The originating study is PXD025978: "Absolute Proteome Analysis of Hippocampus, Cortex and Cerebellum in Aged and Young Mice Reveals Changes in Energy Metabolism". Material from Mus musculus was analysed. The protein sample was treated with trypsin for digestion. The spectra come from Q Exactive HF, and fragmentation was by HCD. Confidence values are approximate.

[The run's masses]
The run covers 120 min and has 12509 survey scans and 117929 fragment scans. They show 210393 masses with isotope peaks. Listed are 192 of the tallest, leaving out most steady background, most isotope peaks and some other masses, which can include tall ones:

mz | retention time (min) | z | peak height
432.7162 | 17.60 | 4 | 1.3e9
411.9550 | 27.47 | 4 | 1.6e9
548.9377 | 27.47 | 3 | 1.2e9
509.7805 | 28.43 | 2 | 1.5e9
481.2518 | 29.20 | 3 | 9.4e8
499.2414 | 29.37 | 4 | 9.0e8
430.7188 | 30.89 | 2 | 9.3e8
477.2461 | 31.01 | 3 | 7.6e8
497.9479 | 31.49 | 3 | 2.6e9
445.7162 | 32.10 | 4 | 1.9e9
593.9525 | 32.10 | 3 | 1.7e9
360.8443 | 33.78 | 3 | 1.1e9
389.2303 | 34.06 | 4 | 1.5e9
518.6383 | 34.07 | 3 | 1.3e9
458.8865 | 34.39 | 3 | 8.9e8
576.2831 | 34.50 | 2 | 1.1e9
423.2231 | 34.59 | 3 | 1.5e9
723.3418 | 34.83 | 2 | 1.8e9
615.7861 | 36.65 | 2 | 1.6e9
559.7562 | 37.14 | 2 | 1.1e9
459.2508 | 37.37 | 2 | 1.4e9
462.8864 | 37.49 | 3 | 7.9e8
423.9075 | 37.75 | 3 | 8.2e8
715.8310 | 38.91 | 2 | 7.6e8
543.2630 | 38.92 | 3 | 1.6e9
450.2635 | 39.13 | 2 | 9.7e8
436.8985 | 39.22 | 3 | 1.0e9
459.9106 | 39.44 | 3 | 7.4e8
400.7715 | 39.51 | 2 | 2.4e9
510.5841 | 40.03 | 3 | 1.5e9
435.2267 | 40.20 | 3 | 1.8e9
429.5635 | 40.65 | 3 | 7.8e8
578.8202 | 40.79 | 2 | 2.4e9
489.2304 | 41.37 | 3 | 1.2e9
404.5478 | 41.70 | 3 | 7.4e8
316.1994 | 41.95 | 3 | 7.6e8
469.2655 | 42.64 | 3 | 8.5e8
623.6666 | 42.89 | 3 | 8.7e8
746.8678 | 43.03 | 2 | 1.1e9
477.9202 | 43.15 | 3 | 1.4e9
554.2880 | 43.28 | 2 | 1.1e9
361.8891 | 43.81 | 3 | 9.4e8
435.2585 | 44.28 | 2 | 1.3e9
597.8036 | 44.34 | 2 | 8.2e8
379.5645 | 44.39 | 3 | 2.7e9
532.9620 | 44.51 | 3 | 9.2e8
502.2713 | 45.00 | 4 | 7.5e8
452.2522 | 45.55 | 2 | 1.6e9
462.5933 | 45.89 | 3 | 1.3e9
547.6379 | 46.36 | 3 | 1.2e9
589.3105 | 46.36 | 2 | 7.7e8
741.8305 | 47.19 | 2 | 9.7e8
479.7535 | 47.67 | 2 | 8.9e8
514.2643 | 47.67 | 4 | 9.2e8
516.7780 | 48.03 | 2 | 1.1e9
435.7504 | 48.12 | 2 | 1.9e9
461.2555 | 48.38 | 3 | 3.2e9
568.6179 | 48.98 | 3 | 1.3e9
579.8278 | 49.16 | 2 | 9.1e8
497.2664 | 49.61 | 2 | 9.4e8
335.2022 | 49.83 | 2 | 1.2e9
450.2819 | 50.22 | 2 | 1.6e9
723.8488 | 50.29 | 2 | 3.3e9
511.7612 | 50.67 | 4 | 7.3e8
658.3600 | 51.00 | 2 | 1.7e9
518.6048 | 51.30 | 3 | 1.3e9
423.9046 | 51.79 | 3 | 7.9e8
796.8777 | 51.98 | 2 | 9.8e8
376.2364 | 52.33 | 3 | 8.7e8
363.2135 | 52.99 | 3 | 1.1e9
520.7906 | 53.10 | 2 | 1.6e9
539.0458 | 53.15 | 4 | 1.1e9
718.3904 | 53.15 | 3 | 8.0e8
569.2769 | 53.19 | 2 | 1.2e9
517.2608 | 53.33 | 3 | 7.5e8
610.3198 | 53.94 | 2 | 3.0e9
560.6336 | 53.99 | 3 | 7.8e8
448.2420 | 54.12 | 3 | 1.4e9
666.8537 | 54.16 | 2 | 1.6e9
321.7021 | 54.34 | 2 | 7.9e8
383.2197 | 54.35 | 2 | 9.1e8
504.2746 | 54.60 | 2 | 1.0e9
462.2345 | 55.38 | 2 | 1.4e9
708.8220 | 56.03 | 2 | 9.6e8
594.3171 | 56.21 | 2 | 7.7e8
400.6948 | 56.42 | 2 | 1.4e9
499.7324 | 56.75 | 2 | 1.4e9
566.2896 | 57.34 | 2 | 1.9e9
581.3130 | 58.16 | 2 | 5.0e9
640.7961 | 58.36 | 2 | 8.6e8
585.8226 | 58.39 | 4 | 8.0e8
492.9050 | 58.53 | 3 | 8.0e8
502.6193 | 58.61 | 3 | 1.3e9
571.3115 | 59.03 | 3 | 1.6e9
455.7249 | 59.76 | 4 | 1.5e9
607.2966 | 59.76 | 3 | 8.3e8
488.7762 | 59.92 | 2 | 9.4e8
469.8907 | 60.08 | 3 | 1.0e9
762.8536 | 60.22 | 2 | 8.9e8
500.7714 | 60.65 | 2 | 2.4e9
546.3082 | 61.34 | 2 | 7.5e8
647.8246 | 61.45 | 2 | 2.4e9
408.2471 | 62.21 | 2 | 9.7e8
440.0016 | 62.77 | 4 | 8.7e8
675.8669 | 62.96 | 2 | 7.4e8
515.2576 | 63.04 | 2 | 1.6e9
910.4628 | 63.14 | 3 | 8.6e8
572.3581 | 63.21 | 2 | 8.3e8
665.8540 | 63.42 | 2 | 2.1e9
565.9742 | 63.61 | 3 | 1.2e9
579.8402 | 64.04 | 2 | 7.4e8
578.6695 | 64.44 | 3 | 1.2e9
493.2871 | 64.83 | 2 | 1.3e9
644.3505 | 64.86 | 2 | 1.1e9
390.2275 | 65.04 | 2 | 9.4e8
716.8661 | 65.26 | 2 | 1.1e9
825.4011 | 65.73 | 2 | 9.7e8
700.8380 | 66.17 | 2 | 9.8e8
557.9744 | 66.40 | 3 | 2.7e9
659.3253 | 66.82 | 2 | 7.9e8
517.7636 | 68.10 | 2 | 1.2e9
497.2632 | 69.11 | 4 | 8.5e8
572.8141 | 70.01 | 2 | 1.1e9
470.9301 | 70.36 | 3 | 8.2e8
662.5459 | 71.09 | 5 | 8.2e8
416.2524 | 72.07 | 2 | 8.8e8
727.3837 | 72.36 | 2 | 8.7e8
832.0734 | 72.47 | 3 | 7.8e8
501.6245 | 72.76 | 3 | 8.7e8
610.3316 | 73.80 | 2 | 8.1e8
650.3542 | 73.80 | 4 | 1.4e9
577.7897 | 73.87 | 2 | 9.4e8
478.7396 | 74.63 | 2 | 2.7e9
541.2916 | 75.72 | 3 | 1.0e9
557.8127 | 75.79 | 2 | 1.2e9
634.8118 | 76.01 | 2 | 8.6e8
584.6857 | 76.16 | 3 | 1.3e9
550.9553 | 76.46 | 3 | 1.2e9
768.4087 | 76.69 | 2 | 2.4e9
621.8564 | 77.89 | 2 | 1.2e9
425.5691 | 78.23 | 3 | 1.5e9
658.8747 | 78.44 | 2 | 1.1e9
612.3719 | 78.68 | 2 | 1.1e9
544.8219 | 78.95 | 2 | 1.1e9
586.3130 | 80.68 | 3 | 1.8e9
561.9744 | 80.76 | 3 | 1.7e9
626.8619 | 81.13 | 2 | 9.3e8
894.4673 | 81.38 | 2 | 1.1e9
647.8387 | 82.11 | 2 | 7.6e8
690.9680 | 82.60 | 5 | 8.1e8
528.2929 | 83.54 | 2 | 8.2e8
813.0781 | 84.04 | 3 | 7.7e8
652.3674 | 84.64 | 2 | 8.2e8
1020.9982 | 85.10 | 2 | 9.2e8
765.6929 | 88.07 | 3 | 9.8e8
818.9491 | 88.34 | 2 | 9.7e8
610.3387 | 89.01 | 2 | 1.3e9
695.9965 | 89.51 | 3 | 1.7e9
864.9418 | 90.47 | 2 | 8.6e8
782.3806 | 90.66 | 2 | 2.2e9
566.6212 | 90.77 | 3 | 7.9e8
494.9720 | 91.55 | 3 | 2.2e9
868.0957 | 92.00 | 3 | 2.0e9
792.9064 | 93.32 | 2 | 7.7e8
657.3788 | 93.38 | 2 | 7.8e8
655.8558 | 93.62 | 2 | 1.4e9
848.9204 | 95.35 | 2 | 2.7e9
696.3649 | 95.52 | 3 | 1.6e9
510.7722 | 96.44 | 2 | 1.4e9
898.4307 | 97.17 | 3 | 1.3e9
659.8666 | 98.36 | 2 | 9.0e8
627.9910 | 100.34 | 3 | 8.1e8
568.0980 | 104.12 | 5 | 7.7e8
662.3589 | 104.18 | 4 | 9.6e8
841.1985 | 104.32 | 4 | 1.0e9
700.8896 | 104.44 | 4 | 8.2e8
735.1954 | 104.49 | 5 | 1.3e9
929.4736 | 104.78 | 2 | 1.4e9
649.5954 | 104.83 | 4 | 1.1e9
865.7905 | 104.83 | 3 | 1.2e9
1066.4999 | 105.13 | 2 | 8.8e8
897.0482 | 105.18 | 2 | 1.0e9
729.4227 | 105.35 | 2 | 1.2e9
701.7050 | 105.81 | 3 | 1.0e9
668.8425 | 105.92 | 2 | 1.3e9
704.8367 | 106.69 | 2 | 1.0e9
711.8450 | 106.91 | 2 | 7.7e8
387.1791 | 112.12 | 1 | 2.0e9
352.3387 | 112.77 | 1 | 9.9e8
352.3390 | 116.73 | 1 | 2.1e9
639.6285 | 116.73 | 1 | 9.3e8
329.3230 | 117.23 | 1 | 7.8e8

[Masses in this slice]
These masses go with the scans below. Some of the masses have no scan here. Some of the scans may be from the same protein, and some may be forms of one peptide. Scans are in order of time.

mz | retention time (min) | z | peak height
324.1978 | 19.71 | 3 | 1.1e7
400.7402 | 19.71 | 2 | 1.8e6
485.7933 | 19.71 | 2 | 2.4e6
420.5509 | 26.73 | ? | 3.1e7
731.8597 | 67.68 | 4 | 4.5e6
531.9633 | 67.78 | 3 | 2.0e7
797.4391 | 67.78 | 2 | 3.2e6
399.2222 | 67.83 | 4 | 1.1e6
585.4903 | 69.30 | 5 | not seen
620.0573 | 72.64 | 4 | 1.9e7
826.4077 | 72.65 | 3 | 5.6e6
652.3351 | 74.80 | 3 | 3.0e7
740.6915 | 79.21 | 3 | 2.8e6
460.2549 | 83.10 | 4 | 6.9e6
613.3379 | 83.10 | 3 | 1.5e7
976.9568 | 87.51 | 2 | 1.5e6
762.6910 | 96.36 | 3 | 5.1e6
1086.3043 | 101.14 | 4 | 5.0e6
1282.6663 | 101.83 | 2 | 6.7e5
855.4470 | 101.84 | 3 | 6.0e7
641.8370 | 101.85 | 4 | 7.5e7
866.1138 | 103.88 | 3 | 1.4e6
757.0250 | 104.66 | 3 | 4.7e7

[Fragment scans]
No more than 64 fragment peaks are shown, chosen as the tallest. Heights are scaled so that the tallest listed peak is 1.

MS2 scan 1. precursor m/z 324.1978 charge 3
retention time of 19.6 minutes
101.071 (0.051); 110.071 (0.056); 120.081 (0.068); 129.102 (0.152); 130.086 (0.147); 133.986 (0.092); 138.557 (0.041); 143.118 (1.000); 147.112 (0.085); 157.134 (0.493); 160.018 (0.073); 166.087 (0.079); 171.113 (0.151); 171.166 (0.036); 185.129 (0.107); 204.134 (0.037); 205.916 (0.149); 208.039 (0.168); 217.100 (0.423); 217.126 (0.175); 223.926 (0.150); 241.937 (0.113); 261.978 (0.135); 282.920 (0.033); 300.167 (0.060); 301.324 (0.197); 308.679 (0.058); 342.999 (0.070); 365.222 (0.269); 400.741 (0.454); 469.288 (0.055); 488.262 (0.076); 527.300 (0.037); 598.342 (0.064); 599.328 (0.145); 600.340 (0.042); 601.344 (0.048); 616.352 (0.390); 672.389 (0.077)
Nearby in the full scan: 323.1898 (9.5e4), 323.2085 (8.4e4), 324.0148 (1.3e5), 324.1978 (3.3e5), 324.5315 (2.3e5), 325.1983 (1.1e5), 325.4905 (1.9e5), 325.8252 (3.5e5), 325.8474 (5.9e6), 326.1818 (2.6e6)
Peaks accounted for: 147.112 (y1), 204.134 (y2), 616.352 (y5), 308.679 (y5++), 365.222 (y6++), 400.741 (y7++), 171.113 (b2), 129.102 (y1-H2O), 130.086 (y1-NH3), 599.328 (y5-NH3), 300.167 (y5-NH3++), 143.118 (a2), 157.134 (LA-CO internal), 185.129 (LA internal), 469.288 (ALQR internal), 101.071 (Imm-Q)
Ranking: {"GLALQRQGK": "firm"}
Protein: Spectrin alpha chain, non-erythrocytic 1 (Sptan1, P16546)

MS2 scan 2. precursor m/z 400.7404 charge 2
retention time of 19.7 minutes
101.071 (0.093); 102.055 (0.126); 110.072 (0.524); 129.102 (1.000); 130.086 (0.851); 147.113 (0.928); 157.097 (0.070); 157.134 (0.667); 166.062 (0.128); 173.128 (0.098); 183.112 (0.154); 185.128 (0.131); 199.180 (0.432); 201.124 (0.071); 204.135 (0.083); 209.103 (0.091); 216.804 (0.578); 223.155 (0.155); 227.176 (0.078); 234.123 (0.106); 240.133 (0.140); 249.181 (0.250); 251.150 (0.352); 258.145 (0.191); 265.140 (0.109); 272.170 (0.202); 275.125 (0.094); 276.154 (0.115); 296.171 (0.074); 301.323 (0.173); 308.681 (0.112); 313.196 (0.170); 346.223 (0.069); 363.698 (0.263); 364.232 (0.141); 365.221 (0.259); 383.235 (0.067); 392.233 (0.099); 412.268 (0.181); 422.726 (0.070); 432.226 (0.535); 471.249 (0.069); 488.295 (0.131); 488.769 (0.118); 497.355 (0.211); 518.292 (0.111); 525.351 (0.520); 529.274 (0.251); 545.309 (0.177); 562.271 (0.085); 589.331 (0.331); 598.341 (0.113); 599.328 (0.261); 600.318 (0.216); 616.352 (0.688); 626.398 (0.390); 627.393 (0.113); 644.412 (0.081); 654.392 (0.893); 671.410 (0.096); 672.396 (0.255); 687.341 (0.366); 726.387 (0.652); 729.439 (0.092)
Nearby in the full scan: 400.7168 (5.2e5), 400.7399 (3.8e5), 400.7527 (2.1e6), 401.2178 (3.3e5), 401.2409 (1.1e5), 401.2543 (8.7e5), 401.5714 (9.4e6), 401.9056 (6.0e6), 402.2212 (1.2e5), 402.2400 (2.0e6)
Relative to scan 1, the neutral mass is about 170.11 Da lighter. The two peak together, so the shorter may have broken off the longer in the ion source. Recurring here: scan 1's y1, y2, y5, y5++ and y6++.
Peaks accounted for: 147.113 (y1), 204.135 (y2), 488.295 (y4), 616.352 (y5), 308.681 (y5++), 729.439 (y6), 365.221 (y6++), 185.128 (b2), 129.102 (y1-H2O), 130.086 (y1-NH3), 599.328 (y5-NH3), 157.134 (a2), 392.233 (p-NH3++), 101.071 (Imm-Q)
Ranking: {"ALQRQGK": "good"}
Protein: Spectrin alpha chain, non-erythrocytic 1 (Sptan1, P16546)

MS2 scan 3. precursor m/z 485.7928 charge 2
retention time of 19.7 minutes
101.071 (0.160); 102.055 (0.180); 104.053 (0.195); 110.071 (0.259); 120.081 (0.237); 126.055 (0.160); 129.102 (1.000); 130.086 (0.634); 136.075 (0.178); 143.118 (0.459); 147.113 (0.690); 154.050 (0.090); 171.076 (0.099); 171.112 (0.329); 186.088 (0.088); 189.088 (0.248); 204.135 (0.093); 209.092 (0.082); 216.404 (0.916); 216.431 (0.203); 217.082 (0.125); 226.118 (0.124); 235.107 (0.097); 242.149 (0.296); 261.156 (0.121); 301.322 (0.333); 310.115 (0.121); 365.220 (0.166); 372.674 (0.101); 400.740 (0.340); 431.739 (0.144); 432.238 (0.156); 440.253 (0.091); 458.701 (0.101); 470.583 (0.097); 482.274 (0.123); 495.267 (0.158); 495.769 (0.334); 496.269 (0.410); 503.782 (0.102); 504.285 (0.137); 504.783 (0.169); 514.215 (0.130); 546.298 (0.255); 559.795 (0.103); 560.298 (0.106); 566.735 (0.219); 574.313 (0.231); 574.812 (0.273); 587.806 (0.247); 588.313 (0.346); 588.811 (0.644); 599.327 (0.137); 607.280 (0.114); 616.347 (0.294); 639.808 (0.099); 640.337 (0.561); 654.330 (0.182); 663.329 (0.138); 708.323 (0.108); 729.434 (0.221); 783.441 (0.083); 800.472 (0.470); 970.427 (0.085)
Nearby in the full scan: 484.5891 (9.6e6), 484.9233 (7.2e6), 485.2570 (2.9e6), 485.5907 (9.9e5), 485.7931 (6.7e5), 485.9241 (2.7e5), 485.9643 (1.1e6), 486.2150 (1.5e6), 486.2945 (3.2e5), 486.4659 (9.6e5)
The same neutral mass as scan 1, in a different charge state and at about the same time. Recurring here: scan 1's b2, y1, y2, y5, y6++ and y7++.
Peaks accounted for: 147.113 (y1), 204.135 (y2), 616.347 (y5), 729.434 (y6), 365.220 (y6++), 800.472 (y7), 400.740 (y7++), 171.112 (b2), 242.149 (b3), 129.102 (y1-H2O), 130.086 (y1-NH3), 599.327 (y5-NH3), 783.441 (y7-NH3), 143.118 (a2), 101.071 (Imm-Q)
Ranking: {"GLALQRQGK": "firm"}
Protein: Spectrin alpha chain, non-erythrocytic 1 (Sptan1, P16546)

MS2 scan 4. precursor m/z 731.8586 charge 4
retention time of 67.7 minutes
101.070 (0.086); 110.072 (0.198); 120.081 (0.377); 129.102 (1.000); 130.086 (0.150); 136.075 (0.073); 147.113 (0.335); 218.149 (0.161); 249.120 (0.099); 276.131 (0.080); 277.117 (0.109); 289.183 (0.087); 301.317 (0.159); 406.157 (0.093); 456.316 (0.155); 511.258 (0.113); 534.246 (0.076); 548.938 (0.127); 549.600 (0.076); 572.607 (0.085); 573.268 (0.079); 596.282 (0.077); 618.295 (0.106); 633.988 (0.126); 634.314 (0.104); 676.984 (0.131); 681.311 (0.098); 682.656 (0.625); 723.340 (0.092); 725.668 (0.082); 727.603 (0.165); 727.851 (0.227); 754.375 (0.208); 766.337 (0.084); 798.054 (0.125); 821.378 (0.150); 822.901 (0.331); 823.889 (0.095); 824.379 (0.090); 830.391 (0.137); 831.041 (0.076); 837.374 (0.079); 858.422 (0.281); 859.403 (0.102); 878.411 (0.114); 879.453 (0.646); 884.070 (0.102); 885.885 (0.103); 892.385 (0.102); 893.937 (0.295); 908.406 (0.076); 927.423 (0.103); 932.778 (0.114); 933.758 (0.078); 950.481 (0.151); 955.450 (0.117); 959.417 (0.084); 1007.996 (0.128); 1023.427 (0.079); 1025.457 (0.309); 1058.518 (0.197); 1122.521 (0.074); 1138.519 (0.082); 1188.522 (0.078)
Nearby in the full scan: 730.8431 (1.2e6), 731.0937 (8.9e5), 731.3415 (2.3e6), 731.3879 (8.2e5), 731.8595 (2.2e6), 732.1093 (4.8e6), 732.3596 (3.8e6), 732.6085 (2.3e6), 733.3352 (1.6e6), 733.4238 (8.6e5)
Peaks accounted for: 147.113 (y1), 218.149 (y2), 289.183 (y3), 879.453 (y8), 754.375 (y13++), 822.901 (y14++), 548.938 (y14+++), 858.422 (y15++), 572.607 (y15+++), 893.937 (y16++), 950.481 (y17++), 633.988 (y17+++), 1007.996 (y18++), 1058.518 (y19++), 932.778 (y24+++), 534.246 (b4), 681.311 (b5), 1025.457 (b8), 682.656 (b17+++), 725.668 (b18+++), 830.391 (b21+++), 129.102 (y1-H2O), 130.086 (y1-NH3), 634.314 (y6-NH3), 596.282 (b10-H2O++), 727.603 (p-NH3++++), 276.131 (FQ internal), 277.117 (FE internal), 406.157 (FEE internal), 101.070 (Imm-Q), 110.072 (Imm-H), 120.081 (Imm-F), 727.851 (p-NH3++++ iso1)
Ranking: {"KFEEFQTDLAAHEERVN(deam)EVSQFAAK": "good"}
Protein: Spectrin alpha chain, non-erythrocytic 1 (Sptan1, P16546)

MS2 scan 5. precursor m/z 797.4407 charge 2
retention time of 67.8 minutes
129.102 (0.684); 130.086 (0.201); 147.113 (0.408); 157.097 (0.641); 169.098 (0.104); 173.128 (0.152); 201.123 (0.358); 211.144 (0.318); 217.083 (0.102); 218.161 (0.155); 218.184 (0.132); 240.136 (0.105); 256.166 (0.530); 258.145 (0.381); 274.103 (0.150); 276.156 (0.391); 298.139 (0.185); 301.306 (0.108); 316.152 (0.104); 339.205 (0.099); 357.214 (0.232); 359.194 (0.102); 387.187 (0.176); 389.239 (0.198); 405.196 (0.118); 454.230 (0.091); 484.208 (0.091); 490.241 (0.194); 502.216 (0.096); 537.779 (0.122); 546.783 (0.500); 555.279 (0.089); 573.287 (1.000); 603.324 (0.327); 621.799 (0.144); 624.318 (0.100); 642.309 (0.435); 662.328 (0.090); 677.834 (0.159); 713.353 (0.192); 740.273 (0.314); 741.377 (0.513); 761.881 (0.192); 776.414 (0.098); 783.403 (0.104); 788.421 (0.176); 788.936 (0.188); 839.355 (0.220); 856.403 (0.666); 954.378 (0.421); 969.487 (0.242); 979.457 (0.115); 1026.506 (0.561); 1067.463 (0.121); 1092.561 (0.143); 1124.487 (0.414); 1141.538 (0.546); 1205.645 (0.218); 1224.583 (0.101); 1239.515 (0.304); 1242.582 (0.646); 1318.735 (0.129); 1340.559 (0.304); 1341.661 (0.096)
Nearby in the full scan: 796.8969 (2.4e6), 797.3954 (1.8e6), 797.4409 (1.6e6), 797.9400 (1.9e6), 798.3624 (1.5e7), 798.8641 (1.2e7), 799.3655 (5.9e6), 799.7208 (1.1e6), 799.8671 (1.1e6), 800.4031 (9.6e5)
Peaks accounted for: 147.113 (y1), 276.156 (y2), 389.239 (y3), 490.241 (b7++), 1092.561 (b8), 546.783 (b8++), 1205.645 (b9), 603.324 (b9++), 1318.735 (b10), 129.102 (y1-H2O), 130.086 (y1-NH3), 258.145 (y2-H2O), 537.779 (b8-H2O++), 788.936 (p-NH3++)
Ranking: {"ELHRQWELLLEK": "good"}
Protein: Spectrin alpha chain, non-erythrocytic 1 (Sptan1, P16546)

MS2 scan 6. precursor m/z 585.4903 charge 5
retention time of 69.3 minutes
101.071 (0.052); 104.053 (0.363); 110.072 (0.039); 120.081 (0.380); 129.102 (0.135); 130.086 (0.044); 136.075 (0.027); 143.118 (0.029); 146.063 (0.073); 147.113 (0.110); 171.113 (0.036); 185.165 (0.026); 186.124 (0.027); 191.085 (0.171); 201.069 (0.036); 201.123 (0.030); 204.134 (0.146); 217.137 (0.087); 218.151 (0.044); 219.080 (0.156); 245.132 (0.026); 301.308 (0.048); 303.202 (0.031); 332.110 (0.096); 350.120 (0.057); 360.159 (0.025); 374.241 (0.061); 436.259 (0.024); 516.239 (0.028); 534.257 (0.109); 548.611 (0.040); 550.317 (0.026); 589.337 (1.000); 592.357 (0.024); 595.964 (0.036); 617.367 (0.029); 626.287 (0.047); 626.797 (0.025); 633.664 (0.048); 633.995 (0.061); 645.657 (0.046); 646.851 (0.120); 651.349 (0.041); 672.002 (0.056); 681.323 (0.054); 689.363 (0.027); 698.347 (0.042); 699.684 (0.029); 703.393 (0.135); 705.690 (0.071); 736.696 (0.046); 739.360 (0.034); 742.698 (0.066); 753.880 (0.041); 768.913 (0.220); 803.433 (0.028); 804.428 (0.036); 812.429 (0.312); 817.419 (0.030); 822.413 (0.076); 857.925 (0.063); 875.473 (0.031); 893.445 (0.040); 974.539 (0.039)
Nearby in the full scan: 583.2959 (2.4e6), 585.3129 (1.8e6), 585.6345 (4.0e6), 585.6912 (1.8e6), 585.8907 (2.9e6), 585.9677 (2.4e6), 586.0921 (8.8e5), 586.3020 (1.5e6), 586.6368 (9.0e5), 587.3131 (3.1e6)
Relative to scan 4, the neutral mass is about 0.99 Da lighter. Shared peaks include scan 4's b4, b5, y1 and y2. Shifted by that mass, divided by the ion's charge: that scan's y13++ to 753.880, y14++ to 822.413, y14+++ to 548.611, y15++ to 857.925, y16++ to 893.445.
Peaks accounted for: 147.113 (y1), 218.151 (y2), 436.259 (y4), 651.349 (y6), 689.363 (y12++), 753.880 (y13++), 822.413 (y14++), 548.611 (y14+++), 857.925 (y15++), 893.445 (y16++), 595.964 (y16+++), 633.664 (y17+++), 672.002 (y18+++), 705.690 (y19+++), 534.257 (b4), 681.323 (b5), 516.239 (b13+++), 129.102 (y1-H2O), 130.086 (y1-NH3), 201.123 (y2-NH3), 101.071 (Imm-Q), 110.072 (Imm-H), 120.081 (Imm-F), 633.995 (y17+++ iso1)
Ranking: {"KFEEFQTDLAAHEERVNEVSQFAAK": "firm"}
Protein: Spectrin alpha chain, non-erythrocytic 1 (Sptan1, P16546)

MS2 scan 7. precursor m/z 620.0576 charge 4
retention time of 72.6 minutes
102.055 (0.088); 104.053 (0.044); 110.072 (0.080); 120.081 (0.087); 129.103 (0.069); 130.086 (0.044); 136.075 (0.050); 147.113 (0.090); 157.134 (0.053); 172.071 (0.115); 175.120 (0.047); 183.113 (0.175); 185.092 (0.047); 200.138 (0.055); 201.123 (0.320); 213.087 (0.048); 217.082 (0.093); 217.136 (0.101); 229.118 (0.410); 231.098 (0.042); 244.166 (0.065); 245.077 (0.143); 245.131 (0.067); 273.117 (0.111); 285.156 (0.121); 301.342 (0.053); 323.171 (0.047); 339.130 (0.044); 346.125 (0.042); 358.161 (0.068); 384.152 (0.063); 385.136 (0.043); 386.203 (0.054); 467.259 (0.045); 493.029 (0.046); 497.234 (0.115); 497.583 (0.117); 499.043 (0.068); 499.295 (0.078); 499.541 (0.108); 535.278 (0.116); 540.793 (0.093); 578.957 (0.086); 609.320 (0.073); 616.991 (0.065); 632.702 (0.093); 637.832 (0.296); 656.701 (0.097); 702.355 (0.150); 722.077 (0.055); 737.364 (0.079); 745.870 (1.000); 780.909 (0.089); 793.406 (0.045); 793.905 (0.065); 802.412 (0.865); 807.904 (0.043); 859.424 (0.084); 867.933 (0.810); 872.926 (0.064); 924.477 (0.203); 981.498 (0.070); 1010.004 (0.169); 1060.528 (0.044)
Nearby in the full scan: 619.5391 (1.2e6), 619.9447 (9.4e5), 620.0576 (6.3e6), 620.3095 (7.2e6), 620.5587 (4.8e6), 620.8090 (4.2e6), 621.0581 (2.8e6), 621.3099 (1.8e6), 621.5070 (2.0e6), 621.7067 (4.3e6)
Peaks accounted for: 175.120 (y1), 467.259 (y8++), 540.793 (y9++), 609.320 (y10++), 637.832 (y11++), 702.355 (y12++), 745.870 (y13++), 497.583 (y13+++), 802.412 (y14++), 535.278 (y14+++), 867.933 (y15++), 578.957 (y15+++), 924.477 (y16++), 981.498 (y17++), 1010.004 (y18++), 1060.528 (y19++), 229.118 (b2), 358.161 (b3), 737.364 (y13-NH3++), 793.406 (y14-H2O++), 793.905 (y14-NH3++), 859.424 (y15-NH3++), 201.123 (a2), 172.071 (GN internal), 213.087 (ET-H2O internal), 217.082 (SE internal), 217.136 (LM-CO internal), 231.098 (ET internal), 245.077 (DE internal), 245.131 (LM internal), 273.117 (TGN internal), 285.156 (GNL internal), 346.125 (DET internal), 386.203 (TGNL internal), 102.055 (Imm-E), 104.053 (Imm-M), 110.072 (Imm-H), 120.081 (Imm-F)
Ranking: {"LDETGNLMISEGHFASETIRTR": "firm"}
Protein: Spectrin alpha chain, non-erythrocytic 1 (Sptan1, P16546)

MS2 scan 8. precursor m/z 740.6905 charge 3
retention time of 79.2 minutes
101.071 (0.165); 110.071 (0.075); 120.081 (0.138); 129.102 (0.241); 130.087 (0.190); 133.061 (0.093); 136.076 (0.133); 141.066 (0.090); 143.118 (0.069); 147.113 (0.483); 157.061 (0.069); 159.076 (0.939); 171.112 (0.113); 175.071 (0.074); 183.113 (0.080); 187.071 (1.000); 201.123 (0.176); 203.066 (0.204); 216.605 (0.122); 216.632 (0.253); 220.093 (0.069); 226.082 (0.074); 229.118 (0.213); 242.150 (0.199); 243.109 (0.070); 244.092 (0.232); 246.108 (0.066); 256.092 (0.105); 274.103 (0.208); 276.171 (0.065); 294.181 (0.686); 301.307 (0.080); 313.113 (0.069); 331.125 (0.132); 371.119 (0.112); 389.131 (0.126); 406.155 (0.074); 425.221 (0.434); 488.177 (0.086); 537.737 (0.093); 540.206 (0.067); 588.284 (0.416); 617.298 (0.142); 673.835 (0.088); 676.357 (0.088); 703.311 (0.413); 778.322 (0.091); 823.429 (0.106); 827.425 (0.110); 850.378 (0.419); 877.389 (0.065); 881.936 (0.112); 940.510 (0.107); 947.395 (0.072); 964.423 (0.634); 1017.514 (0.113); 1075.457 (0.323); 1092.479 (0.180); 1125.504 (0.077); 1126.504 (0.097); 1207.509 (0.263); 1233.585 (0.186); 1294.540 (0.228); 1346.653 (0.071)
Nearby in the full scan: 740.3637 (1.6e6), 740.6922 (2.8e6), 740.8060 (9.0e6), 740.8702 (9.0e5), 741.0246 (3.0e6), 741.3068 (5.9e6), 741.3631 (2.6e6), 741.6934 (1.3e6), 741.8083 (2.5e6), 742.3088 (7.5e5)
Compared with scan 7, the neutral mass is about 257.15 Da lighter. Recurring here: that scan's b2. Moved by the same mass, divided by the ion's charge: scan 7's y13++ to 617.298 (y11++ here), y14++ to 673.835 (y12++ here).
Peaks accounted for: 676.357 (y6), 823.429 (y7), 1017.514 (y9), 1233.585 (y11), 617.298 (y11++), 1346.653 (y12), 673.835 (y12++), 229.118 (b2), 201.123 (a2), 110.071 (Imm-H), 120.081 (Imm-F)
Ranking: {"LDETGNLMISEGHFASETIR": "good"}
Protein: Spectrin alpha chain, non-erythrocytic 1 (Sptan1, P16546)

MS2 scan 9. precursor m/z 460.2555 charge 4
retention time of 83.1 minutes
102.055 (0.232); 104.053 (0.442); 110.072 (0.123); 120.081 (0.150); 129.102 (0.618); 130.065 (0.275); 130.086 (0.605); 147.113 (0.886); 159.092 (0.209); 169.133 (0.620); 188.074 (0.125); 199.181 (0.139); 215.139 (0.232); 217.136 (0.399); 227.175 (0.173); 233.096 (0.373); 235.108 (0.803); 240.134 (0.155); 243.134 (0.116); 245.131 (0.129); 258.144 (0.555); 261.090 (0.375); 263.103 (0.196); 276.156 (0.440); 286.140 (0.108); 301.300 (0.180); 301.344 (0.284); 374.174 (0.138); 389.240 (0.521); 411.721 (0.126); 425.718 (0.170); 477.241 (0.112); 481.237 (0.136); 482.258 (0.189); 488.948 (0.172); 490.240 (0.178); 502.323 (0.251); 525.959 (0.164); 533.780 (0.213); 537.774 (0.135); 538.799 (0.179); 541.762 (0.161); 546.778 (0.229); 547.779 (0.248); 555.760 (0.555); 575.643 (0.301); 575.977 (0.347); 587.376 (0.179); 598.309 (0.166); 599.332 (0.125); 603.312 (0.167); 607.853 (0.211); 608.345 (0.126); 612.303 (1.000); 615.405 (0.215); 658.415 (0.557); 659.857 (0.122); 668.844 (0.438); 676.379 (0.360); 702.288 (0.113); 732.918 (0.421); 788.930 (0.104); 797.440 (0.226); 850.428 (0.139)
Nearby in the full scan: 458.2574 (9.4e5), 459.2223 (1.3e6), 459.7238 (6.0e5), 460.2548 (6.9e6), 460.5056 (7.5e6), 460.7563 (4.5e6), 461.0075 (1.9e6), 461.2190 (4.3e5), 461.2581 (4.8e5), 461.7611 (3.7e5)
Compared with scan 5, the neutral mass is about 244.13 Da heavier. The peaks in common include scan 5's y1, y2 and y3. Moved by the same mass, divided by the ion's charge: scan 5's b7++ to 612.303 (b9++ here), b8++ to 668.844 (b10++ here).
Peaks accounted for: 147.113 (y1), 276.156 (y2), 389.240 (y3), 502.323 (y4), 615.405 (y5), 607.853 (y9++), 676.379 (y10++), 732.918 (y11++), 488.948 (y11+++), 797.440 (y12++), 575.643 (y13+++), 245.131 (b2), 374.174 (b3), 547.779 (b8++), 612.303 (b9++), 668.844 (b10++), 129.102 (y1-H2O), 130.086 (y1-NH3), 258.144 (y2-H2O), 599.332 (y9-NH3++), 788.930 (y12-NH3++), 217.136 (a2), 199.181 (LL-CO internal), 215.139 (EL-CO internal), 227.175 (LL internal), 233.096 (ME-CO internal), 243.134 (EL internal), 261.090 (ME internal), 102.055 (Imm-E), 104.053 (Imm-M), 110.072 (Imm-H), 159.092 (Imm-W), 575.977 (y13+++ iso1)
Ranking: {"LMELHRQWELLLEK": "firm"}
Protein: Spectrin alpha chain, non-erythrocytic 1 (Sptan1, P16546)

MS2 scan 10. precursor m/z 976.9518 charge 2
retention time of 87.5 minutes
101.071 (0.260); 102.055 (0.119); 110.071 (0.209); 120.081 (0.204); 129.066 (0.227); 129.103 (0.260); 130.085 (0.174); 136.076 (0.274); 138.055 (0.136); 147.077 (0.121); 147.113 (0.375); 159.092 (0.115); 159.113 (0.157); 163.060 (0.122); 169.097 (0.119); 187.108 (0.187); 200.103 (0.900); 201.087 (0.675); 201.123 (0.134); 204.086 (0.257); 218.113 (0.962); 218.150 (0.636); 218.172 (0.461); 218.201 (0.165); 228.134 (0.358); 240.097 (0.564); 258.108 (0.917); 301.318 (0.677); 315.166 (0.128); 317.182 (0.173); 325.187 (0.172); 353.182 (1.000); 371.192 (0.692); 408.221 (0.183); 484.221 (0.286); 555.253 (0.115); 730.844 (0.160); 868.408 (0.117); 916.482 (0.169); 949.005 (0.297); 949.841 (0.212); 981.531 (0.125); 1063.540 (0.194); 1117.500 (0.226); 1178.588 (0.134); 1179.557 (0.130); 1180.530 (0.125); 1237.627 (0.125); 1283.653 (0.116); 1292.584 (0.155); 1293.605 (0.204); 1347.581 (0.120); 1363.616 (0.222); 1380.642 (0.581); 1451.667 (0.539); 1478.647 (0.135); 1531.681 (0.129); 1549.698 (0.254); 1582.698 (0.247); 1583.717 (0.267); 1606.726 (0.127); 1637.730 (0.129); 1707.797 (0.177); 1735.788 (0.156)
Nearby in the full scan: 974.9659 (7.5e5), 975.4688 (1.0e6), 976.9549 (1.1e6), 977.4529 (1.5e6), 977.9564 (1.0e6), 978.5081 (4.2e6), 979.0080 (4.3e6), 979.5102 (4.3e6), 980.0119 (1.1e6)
Peaks accounted for: 218.113 (y2), 317.182 (y3), 916.482 (y9), 1063.540 (y10), 1178.588 (y11), 1293.605 (y12), 1380.642 (y13), 1451.667 (y14), 1582.698 (y15), 258.108 (b2), 371.192 (b3), 1478.647 (b13), 1549.698 (b14), 1735.788 (b16), 868.408 (b16++), 200.103 (y2-H2O), 201.087 (y2-NH3), 1363.616 (y13-NH3), 240.097 (b2-H2O), 353.182 (b3-H2O), 484.221 (b4-H2O), 555.253 (b5-H2O), 1347.581 (b12-H2O), 1531.681 (b14-H2O), 102.055 (a1), 1707.797 (a16), 159.113 (SV-CO internal), 169.097 (SV-H2O internal), 187.108 (SV internal), 228.134 (VQ internal), 315.166 (SVQ internal), 101.071 (Imm-Q), 120.081 (Imm-F)
Ranking: {"EQLMASDDFGRDLASVQA": "firm"}
Protein: Spectrin alpha chain, non-erythrocytic 1 (Sptan1, P16546)

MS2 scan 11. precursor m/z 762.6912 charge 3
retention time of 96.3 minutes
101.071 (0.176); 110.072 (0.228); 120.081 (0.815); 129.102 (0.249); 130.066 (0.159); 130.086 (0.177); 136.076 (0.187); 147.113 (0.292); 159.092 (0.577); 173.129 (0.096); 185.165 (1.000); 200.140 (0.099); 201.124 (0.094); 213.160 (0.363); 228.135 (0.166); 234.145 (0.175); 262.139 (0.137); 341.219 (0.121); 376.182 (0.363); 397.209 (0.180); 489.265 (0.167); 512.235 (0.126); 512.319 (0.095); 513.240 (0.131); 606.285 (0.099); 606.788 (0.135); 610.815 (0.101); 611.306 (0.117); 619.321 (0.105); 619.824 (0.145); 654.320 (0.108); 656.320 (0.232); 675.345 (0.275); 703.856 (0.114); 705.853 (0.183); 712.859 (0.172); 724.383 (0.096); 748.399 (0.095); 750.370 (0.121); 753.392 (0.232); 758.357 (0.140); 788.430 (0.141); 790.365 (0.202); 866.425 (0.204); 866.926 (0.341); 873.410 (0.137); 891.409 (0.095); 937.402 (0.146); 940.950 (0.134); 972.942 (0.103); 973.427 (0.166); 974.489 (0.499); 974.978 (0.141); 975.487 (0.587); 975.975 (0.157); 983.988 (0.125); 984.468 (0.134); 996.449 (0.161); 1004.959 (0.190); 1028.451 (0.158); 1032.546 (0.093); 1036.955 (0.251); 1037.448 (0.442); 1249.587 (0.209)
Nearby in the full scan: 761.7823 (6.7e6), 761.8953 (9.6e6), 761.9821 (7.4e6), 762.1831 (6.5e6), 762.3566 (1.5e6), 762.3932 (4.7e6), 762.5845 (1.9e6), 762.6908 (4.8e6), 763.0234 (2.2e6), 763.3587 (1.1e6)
Peaks accounted for: 147.113 (y1), 262.139 (y2), 376.182 (y3), 489.265 (y4), 675.345 (y5), 790.365 (y6), 937.402 (y7), 1036.955 (y16++), 213.160 (b2), 341.219 (b3), 1249.587 (b10), 129.102 (y1-H2O), 130.086 (y1-NH3), 873.410 (y7-CH4SO), 1004.959 (y16-CH4SO++), 1028.451 (y16-NH3++), 185.165 (a2), 101.071 (Imm-Q), 136.076 (Imm-Y), 159.092 (Imm-W), 1037.448 (y16++ iso1)
Ranking: {"LVQYLRECEDVM(ox)DWINDK at M+1": "firm"}
Protein: Spectrin alpha chain, non-erythrocytic 1 (Sptan1, P16546)

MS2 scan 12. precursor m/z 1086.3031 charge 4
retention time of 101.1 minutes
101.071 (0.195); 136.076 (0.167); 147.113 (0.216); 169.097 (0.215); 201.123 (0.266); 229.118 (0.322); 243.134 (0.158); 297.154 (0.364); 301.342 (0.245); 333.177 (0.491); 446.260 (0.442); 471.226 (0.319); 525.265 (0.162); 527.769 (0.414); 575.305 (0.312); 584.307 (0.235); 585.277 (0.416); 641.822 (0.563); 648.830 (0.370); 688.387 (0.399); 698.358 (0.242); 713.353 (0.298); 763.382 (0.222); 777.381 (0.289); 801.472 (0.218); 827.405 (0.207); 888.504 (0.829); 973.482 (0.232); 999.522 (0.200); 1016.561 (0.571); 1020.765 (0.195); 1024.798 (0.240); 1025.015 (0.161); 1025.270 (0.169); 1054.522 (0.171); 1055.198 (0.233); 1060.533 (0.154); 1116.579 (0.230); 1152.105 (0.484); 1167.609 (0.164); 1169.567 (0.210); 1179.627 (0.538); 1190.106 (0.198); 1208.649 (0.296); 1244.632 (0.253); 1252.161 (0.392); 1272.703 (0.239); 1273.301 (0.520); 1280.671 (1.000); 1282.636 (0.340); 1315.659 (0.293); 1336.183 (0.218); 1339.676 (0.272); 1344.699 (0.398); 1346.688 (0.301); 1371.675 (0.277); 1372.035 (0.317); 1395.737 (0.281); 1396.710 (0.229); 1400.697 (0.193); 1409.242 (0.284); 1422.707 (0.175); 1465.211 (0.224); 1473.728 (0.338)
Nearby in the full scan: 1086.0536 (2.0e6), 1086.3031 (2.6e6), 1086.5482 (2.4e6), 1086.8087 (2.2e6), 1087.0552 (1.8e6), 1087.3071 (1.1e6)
Peaks accounted for: 147.113 (y1), 333.177 (y3), 446.260 (y4), 575.305 (y5), 688.387 (y6), 801.472 (y7), 888.504 (y8), 1016.561 (y9), 1179.627 (y10), 1116.579 (y19++), 1152.105 (y20++), 1208.649 (y21++), 1252.161 (y22++), 1280.671 (y23++), 1344.699 (y24++), 1409.242 (y25++), 1473.728 (y26++), 1315.659 (y35+++), 1371.675 (y37+++), 229.118 (b2), 525.265 (b5), 1169.567 (b11), 585.277 (b11++), 1282.636 (b12), 641.822 (b12++), 1395.737 (b13), 698.358 (b13++), 827.405 (b15++), 1190.106 (b22++), 1346.688 (b25++), 999.522 (y9-NH3), 973.482 (y17-NH3++), 1336.183 (y24-NH3++), 1400.697 (y25-NH3++), 1465.211 (y26-NH3++), 201.123 (a2), 169.097 (PA internal), 243.134 (LE internal), 297.154 (PAQ internal), 101.071 (Imm-Q), 136.076 (Imm-Y)
Ranking: {"LDPAQSASRENLLEEQGSIALRQGQIDNQYQSLLELGEK at M+1": "good"}

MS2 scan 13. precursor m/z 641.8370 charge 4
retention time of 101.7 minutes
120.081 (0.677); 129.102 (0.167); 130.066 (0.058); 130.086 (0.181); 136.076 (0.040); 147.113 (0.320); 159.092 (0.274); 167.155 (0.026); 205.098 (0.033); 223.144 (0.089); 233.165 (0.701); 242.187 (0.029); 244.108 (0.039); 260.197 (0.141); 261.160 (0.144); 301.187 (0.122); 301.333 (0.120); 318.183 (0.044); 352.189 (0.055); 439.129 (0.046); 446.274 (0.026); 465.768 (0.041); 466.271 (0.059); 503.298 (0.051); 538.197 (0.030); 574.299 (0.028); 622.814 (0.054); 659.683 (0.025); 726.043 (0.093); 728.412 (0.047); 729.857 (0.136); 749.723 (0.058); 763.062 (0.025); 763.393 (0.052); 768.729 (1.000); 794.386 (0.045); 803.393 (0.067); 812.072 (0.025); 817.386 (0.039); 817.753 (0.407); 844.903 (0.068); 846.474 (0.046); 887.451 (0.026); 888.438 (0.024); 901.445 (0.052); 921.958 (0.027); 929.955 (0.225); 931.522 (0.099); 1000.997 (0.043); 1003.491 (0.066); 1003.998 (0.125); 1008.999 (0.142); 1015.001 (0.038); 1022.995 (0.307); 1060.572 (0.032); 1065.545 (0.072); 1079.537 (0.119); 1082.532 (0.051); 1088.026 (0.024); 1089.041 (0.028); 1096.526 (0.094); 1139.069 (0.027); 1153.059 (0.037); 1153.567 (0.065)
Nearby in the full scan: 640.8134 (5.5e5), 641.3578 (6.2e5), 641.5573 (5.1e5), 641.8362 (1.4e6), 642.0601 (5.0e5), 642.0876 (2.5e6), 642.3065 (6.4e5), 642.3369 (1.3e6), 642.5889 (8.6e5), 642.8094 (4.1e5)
Peaks accounted for: 147.113 (y1), 260.197 (y2), 446.274 (y3), 503.298 (y4), 846.474 (y7), 1060.572 (y9), 726.043 (y18+++), 749.723 (y19+++), 768.729 (y20+++), 817.753 (y21+++), 261.160 (b2), 318.183 (b3), 129.102 (y1-H2O), 130.086 (y1-NH3), 242.187 (y2-H2O), 233.165 (a2), 205.098 (FG internal), 244.108 (GW internal), 120.081 (Imm-F), 159.092 (Imm-W)
Ranking: {"LFGAAEVQRFNRDVDETIGWIK": "good"}
Protein: Spectrin alpha chain, non-erythrocytic 1 (Sptan1, P16546)

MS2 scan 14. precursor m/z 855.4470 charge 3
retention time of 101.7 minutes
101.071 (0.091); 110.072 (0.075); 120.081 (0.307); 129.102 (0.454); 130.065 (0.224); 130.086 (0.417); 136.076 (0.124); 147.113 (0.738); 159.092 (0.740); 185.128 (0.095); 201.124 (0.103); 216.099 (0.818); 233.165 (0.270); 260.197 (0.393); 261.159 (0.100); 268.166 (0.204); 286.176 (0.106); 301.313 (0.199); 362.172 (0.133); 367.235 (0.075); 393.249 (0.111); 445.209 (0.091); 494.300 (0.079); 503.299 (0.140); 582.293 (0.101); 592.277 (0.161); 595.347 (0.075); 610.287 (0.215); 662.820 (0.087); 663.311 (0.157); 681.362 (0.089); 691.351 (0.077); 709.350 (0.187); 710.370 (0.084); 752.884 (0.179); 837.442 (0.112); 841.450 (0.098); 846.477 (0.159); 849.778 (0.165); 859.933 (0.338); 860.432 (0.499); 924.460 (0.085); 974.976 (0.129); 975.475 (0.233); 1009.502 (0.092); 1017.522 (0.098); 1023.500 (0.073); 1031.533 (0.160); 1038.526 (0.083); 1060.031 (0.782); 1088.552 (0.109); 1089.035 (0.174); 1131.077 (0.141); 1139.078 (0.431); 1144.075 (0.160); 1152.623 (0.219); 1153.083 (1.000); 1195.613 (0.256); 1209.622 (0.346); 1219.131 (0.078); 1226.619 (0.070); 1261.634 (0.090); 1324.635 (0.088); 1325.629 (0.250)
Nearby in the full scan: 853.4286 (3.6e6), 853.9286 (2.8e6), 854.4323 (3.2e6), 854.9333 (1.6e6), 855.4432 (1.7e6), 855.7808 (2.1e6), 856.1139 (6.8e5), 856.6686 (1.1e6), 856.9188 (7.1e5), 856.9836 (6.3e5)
Same neutral mass as scan 13, at another charge and at about the same time. Shared peaks include that scan's b2, y1, y2, y4 and y7.
Peaks accounted for: 147.113 (y1), 260.197 (y2), 503.299 (y4), 846.477 (y7), 1088.552 (y18++), 261.159 (b2), 752.884 (b13++), 859.933 (b15++), 924.460 (b16++), 974.976 (b17++), 1031.533 (b18++), 1060.031 (b19++), 1153.083 (b20++), 1209.622 (b21++), 129.102 (y1-H2O), 130.086 (y1-NH3), 1144.075 (b20-H2O++), 233.165 (a2), 849.778 (p-NH3+++), 101.071 (Imm-Q), 120.081 (Imm-F), 159.092 (Imm-W), 860.432 (b15++ iso1), 975.475 (b17++ iso1)
Ranking: {"LFGAAEVQRFNRDVDETIGWIK": "good"}
Protein: Spectrin alpha chain, non-erythrocytic 1 (Sptan1, P16546)

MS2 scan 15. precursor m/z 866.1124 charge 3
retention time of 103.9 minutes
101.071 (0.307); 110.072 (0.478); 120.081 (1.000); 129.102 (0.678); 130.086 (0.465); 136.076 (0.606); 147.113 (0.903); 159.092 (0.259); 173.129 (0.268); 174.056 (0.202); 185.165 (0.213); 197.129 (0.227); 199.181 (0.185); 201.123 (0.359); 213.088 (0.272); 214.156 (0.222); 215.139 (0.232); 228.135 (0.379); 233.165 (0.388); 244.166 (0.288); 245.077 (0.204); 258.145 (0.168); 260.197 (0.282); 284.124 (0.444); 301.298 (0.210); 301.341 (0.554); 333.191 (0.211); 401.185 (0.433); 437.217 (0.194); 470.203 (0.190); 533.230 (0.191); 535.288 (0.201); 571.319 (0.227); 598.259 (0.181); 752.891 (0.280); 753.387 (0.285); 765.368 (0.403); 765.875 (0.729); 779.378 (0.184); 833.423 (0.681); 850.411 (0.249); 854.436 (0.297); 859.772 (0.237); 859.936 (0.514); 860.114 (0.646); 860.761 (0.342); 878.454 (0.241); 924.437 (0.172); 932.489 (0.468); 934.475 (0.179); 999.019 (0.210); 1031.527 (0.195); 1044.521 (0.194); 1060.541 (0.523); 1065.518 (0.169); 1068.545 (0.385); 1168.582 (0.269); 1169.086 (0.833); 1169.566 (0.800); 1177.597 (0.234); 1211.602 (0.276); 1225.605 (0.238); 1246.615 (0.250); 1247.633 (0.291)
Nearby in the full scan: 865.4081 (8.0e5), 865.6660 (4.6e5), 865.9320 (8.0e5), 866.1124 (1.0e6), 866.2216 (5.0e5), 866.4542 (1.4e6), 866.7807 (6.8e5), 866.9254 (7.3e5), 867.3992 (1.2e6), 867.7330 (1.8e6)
Peaks accounted for: 147.113 (y1), 260.197 (y2), 535.288 (y4), 878.454 (y7), 1168.582 (y20++), 752.891 (b13++), 859.936 (b15++), 924.437 (b16++), 1031.527 (b18++), 1169.086 (b20++), 1225.605 (b21++), 129.102 (y1-H2O), 130.086 (y1-NH3), 1060.541 (y17-NH3++), 233.165 (a2), 860.114 (p-H2O+++), 101.071 (Imm-Q), 120.081 (Imm-F), 159.092 (Imm-W), 753.387 (b13++ iso1)
Ranking: {"LFGAAEVQRFNRDVDETIGW(diox)IK": "tentative"}
Protein: Spectrin alpha chain, non-erythrocytic 1 (Sptan1, P16546), if the peptide is right

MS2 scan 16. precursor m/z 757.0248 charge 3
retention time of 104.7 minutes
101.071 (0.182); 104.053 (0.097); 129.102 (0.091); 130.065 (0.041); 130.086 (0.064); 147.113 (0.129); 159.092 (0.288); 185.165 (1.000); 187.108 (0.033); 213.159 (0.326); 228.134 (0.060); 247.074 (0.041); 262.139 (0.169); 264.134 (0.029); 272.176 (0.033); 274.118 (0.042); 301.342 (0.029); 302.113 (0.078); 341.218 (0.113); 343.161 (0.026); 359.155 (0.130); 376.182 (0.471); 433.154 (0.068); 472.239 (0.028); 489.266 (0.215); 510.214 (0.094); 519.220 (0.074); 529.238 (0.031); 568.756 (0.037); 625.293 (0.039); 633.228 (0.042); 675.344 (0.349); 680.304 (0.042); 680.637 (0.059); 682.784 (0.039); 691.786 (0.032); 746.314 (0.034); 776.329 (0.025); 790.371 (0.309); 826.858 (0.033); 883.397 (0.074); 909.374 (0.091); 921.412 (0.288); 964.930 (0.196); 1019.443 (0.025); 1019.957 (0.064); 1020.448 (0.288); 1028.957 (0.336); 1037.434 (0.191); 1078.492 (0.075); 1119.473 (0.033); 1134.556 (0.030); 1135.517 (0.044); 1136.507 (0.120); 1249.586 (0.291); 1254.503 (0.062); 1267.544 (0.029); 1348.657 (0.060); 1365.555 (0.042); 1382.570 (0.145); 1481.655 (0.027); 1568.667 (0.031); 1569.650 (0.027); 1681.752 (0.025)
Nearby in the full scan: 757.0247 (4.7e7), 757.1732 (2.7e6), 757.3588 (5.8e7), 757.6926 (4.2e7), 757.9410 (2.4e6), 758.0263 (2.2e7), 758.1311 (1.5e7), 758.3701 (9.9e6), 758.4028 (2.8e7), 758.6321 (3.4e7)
Peaks accounted for: 147.113 (y1), 262.139 (y2), 376.182 (y3), 489.266 (y4), 675.344 (y5), 790.371 (y6), 921.412 (y7), 1135.517 (y9), 826.858 (y13++), 883.397 (y14++), 964.930 (y15++), 1028.957 (y16++), 1078.492 (y17++), 213.159 (b2), 341.218 (b3), 1134.556 (b9), 1249.586 (b10), 625.293 (b10++), 1348.657 (b11), 129.102 (y1-H2O), 130.086 (y1-NH3), 359.155 (y3-NH3), 472.239 (y4-NH3), 1019.957 (y16-H2O++), 1020.448 (y16-NH3++), 185.165 (a2), 228.134 (VQ internal), 247.074 (MD internal), 274.118 (DW-CO internal), 302.113 (DW internal), 343.161 (IND internal), 433.154 (MDW internal), 529.238 (DWIN internal), 101.071 (Imm-Q), 104.053 (Imm-M), 159.092 (Imm-W)
Ranking: {"LVQYLRECEDVMDWINDK": "firm"}
Protein: Spectrin alpha chain, non-erythrocytic 1 (Sptan1, P16546)

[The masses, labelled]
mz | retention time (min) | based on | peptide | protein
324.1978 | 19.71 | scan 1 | GLALQRQGK | Sptan1
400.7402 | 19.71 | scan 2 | ALQRQGK | Sptan1
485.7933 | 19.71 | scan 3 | GLALQRQGK | Sptan1
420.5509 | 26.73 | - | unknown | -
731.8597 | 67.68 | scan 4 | KFEEFQTDLAAHEERVN(deam)EVSQFAAK | Sptan1
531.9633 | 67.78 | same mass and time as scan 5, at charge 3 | ELHRQWELLLEK | Sptan1
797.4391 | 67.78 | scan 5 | ELHRQWELLLEK | Sptan1
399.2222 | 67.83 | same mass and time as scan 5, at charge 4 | ELHRQWELLLEK | Sptan1
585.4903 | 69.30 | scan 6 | KFEEFQTDLAAHEERVNEVSQFAAK | Sptan1
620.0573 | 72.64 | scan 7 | LDETGNLMISEGHFASETIRTR | Sptan1
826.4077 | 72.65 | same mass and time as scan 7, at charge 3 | LDETGNLMISEGHFASETIRTR | Sptan1
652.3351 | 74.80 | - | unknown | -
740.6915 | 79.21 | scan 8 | LDETGNLMISEGHFASETIR | Sptan1
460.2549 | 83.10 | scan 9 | LMELHRQWELLLEK | Sptan1
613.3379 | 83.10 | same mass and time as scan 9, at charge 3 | LMELHRQWELLLEK | Sptan1
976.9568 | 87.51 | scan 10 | EQLMASDDFGRDLASVQA | Sptan1
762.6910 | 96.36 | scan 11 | LVQYLRECEDVM(ox)DWINDK at M+1 | Sptan1
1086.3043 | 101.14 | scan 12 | LDPAQSASRENLLEEQGSIALRQGQIDNQYQSLLELGEK at M+1 | -
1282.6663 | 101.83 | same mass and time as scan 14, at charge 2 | LFGAAEVQRFNRDVDETIGWIK | Sptan1
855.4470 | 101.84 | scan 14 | LFGAAEVQRFNRDVDETIGWIK | Sptan1
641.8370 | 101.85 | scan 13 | LFGAAEVQRFNRDVDETIGWIK | Sptan1
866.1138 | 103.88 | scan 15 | LFGAAEVQRFNRDVDETIGW(diox)IK (only a guess) | Sptan1, if the peptide is right
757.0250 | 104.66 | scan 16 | LVQYLRECEDVMDWINDK | Sptan1

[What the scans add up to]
- Scans 1, 2, 3, 4, 5, 6, 7, 8, 9, 10, 11, 13, 14 and 16: 10 peptides of Spectrin alpha chain, non-erythrocytic 1 (Sptan1, P16546). These scans cover residues 102-137, 151-168, 190-214, 242-272 and 275-292 of its 2472 residues. Scan 15 may belong here too.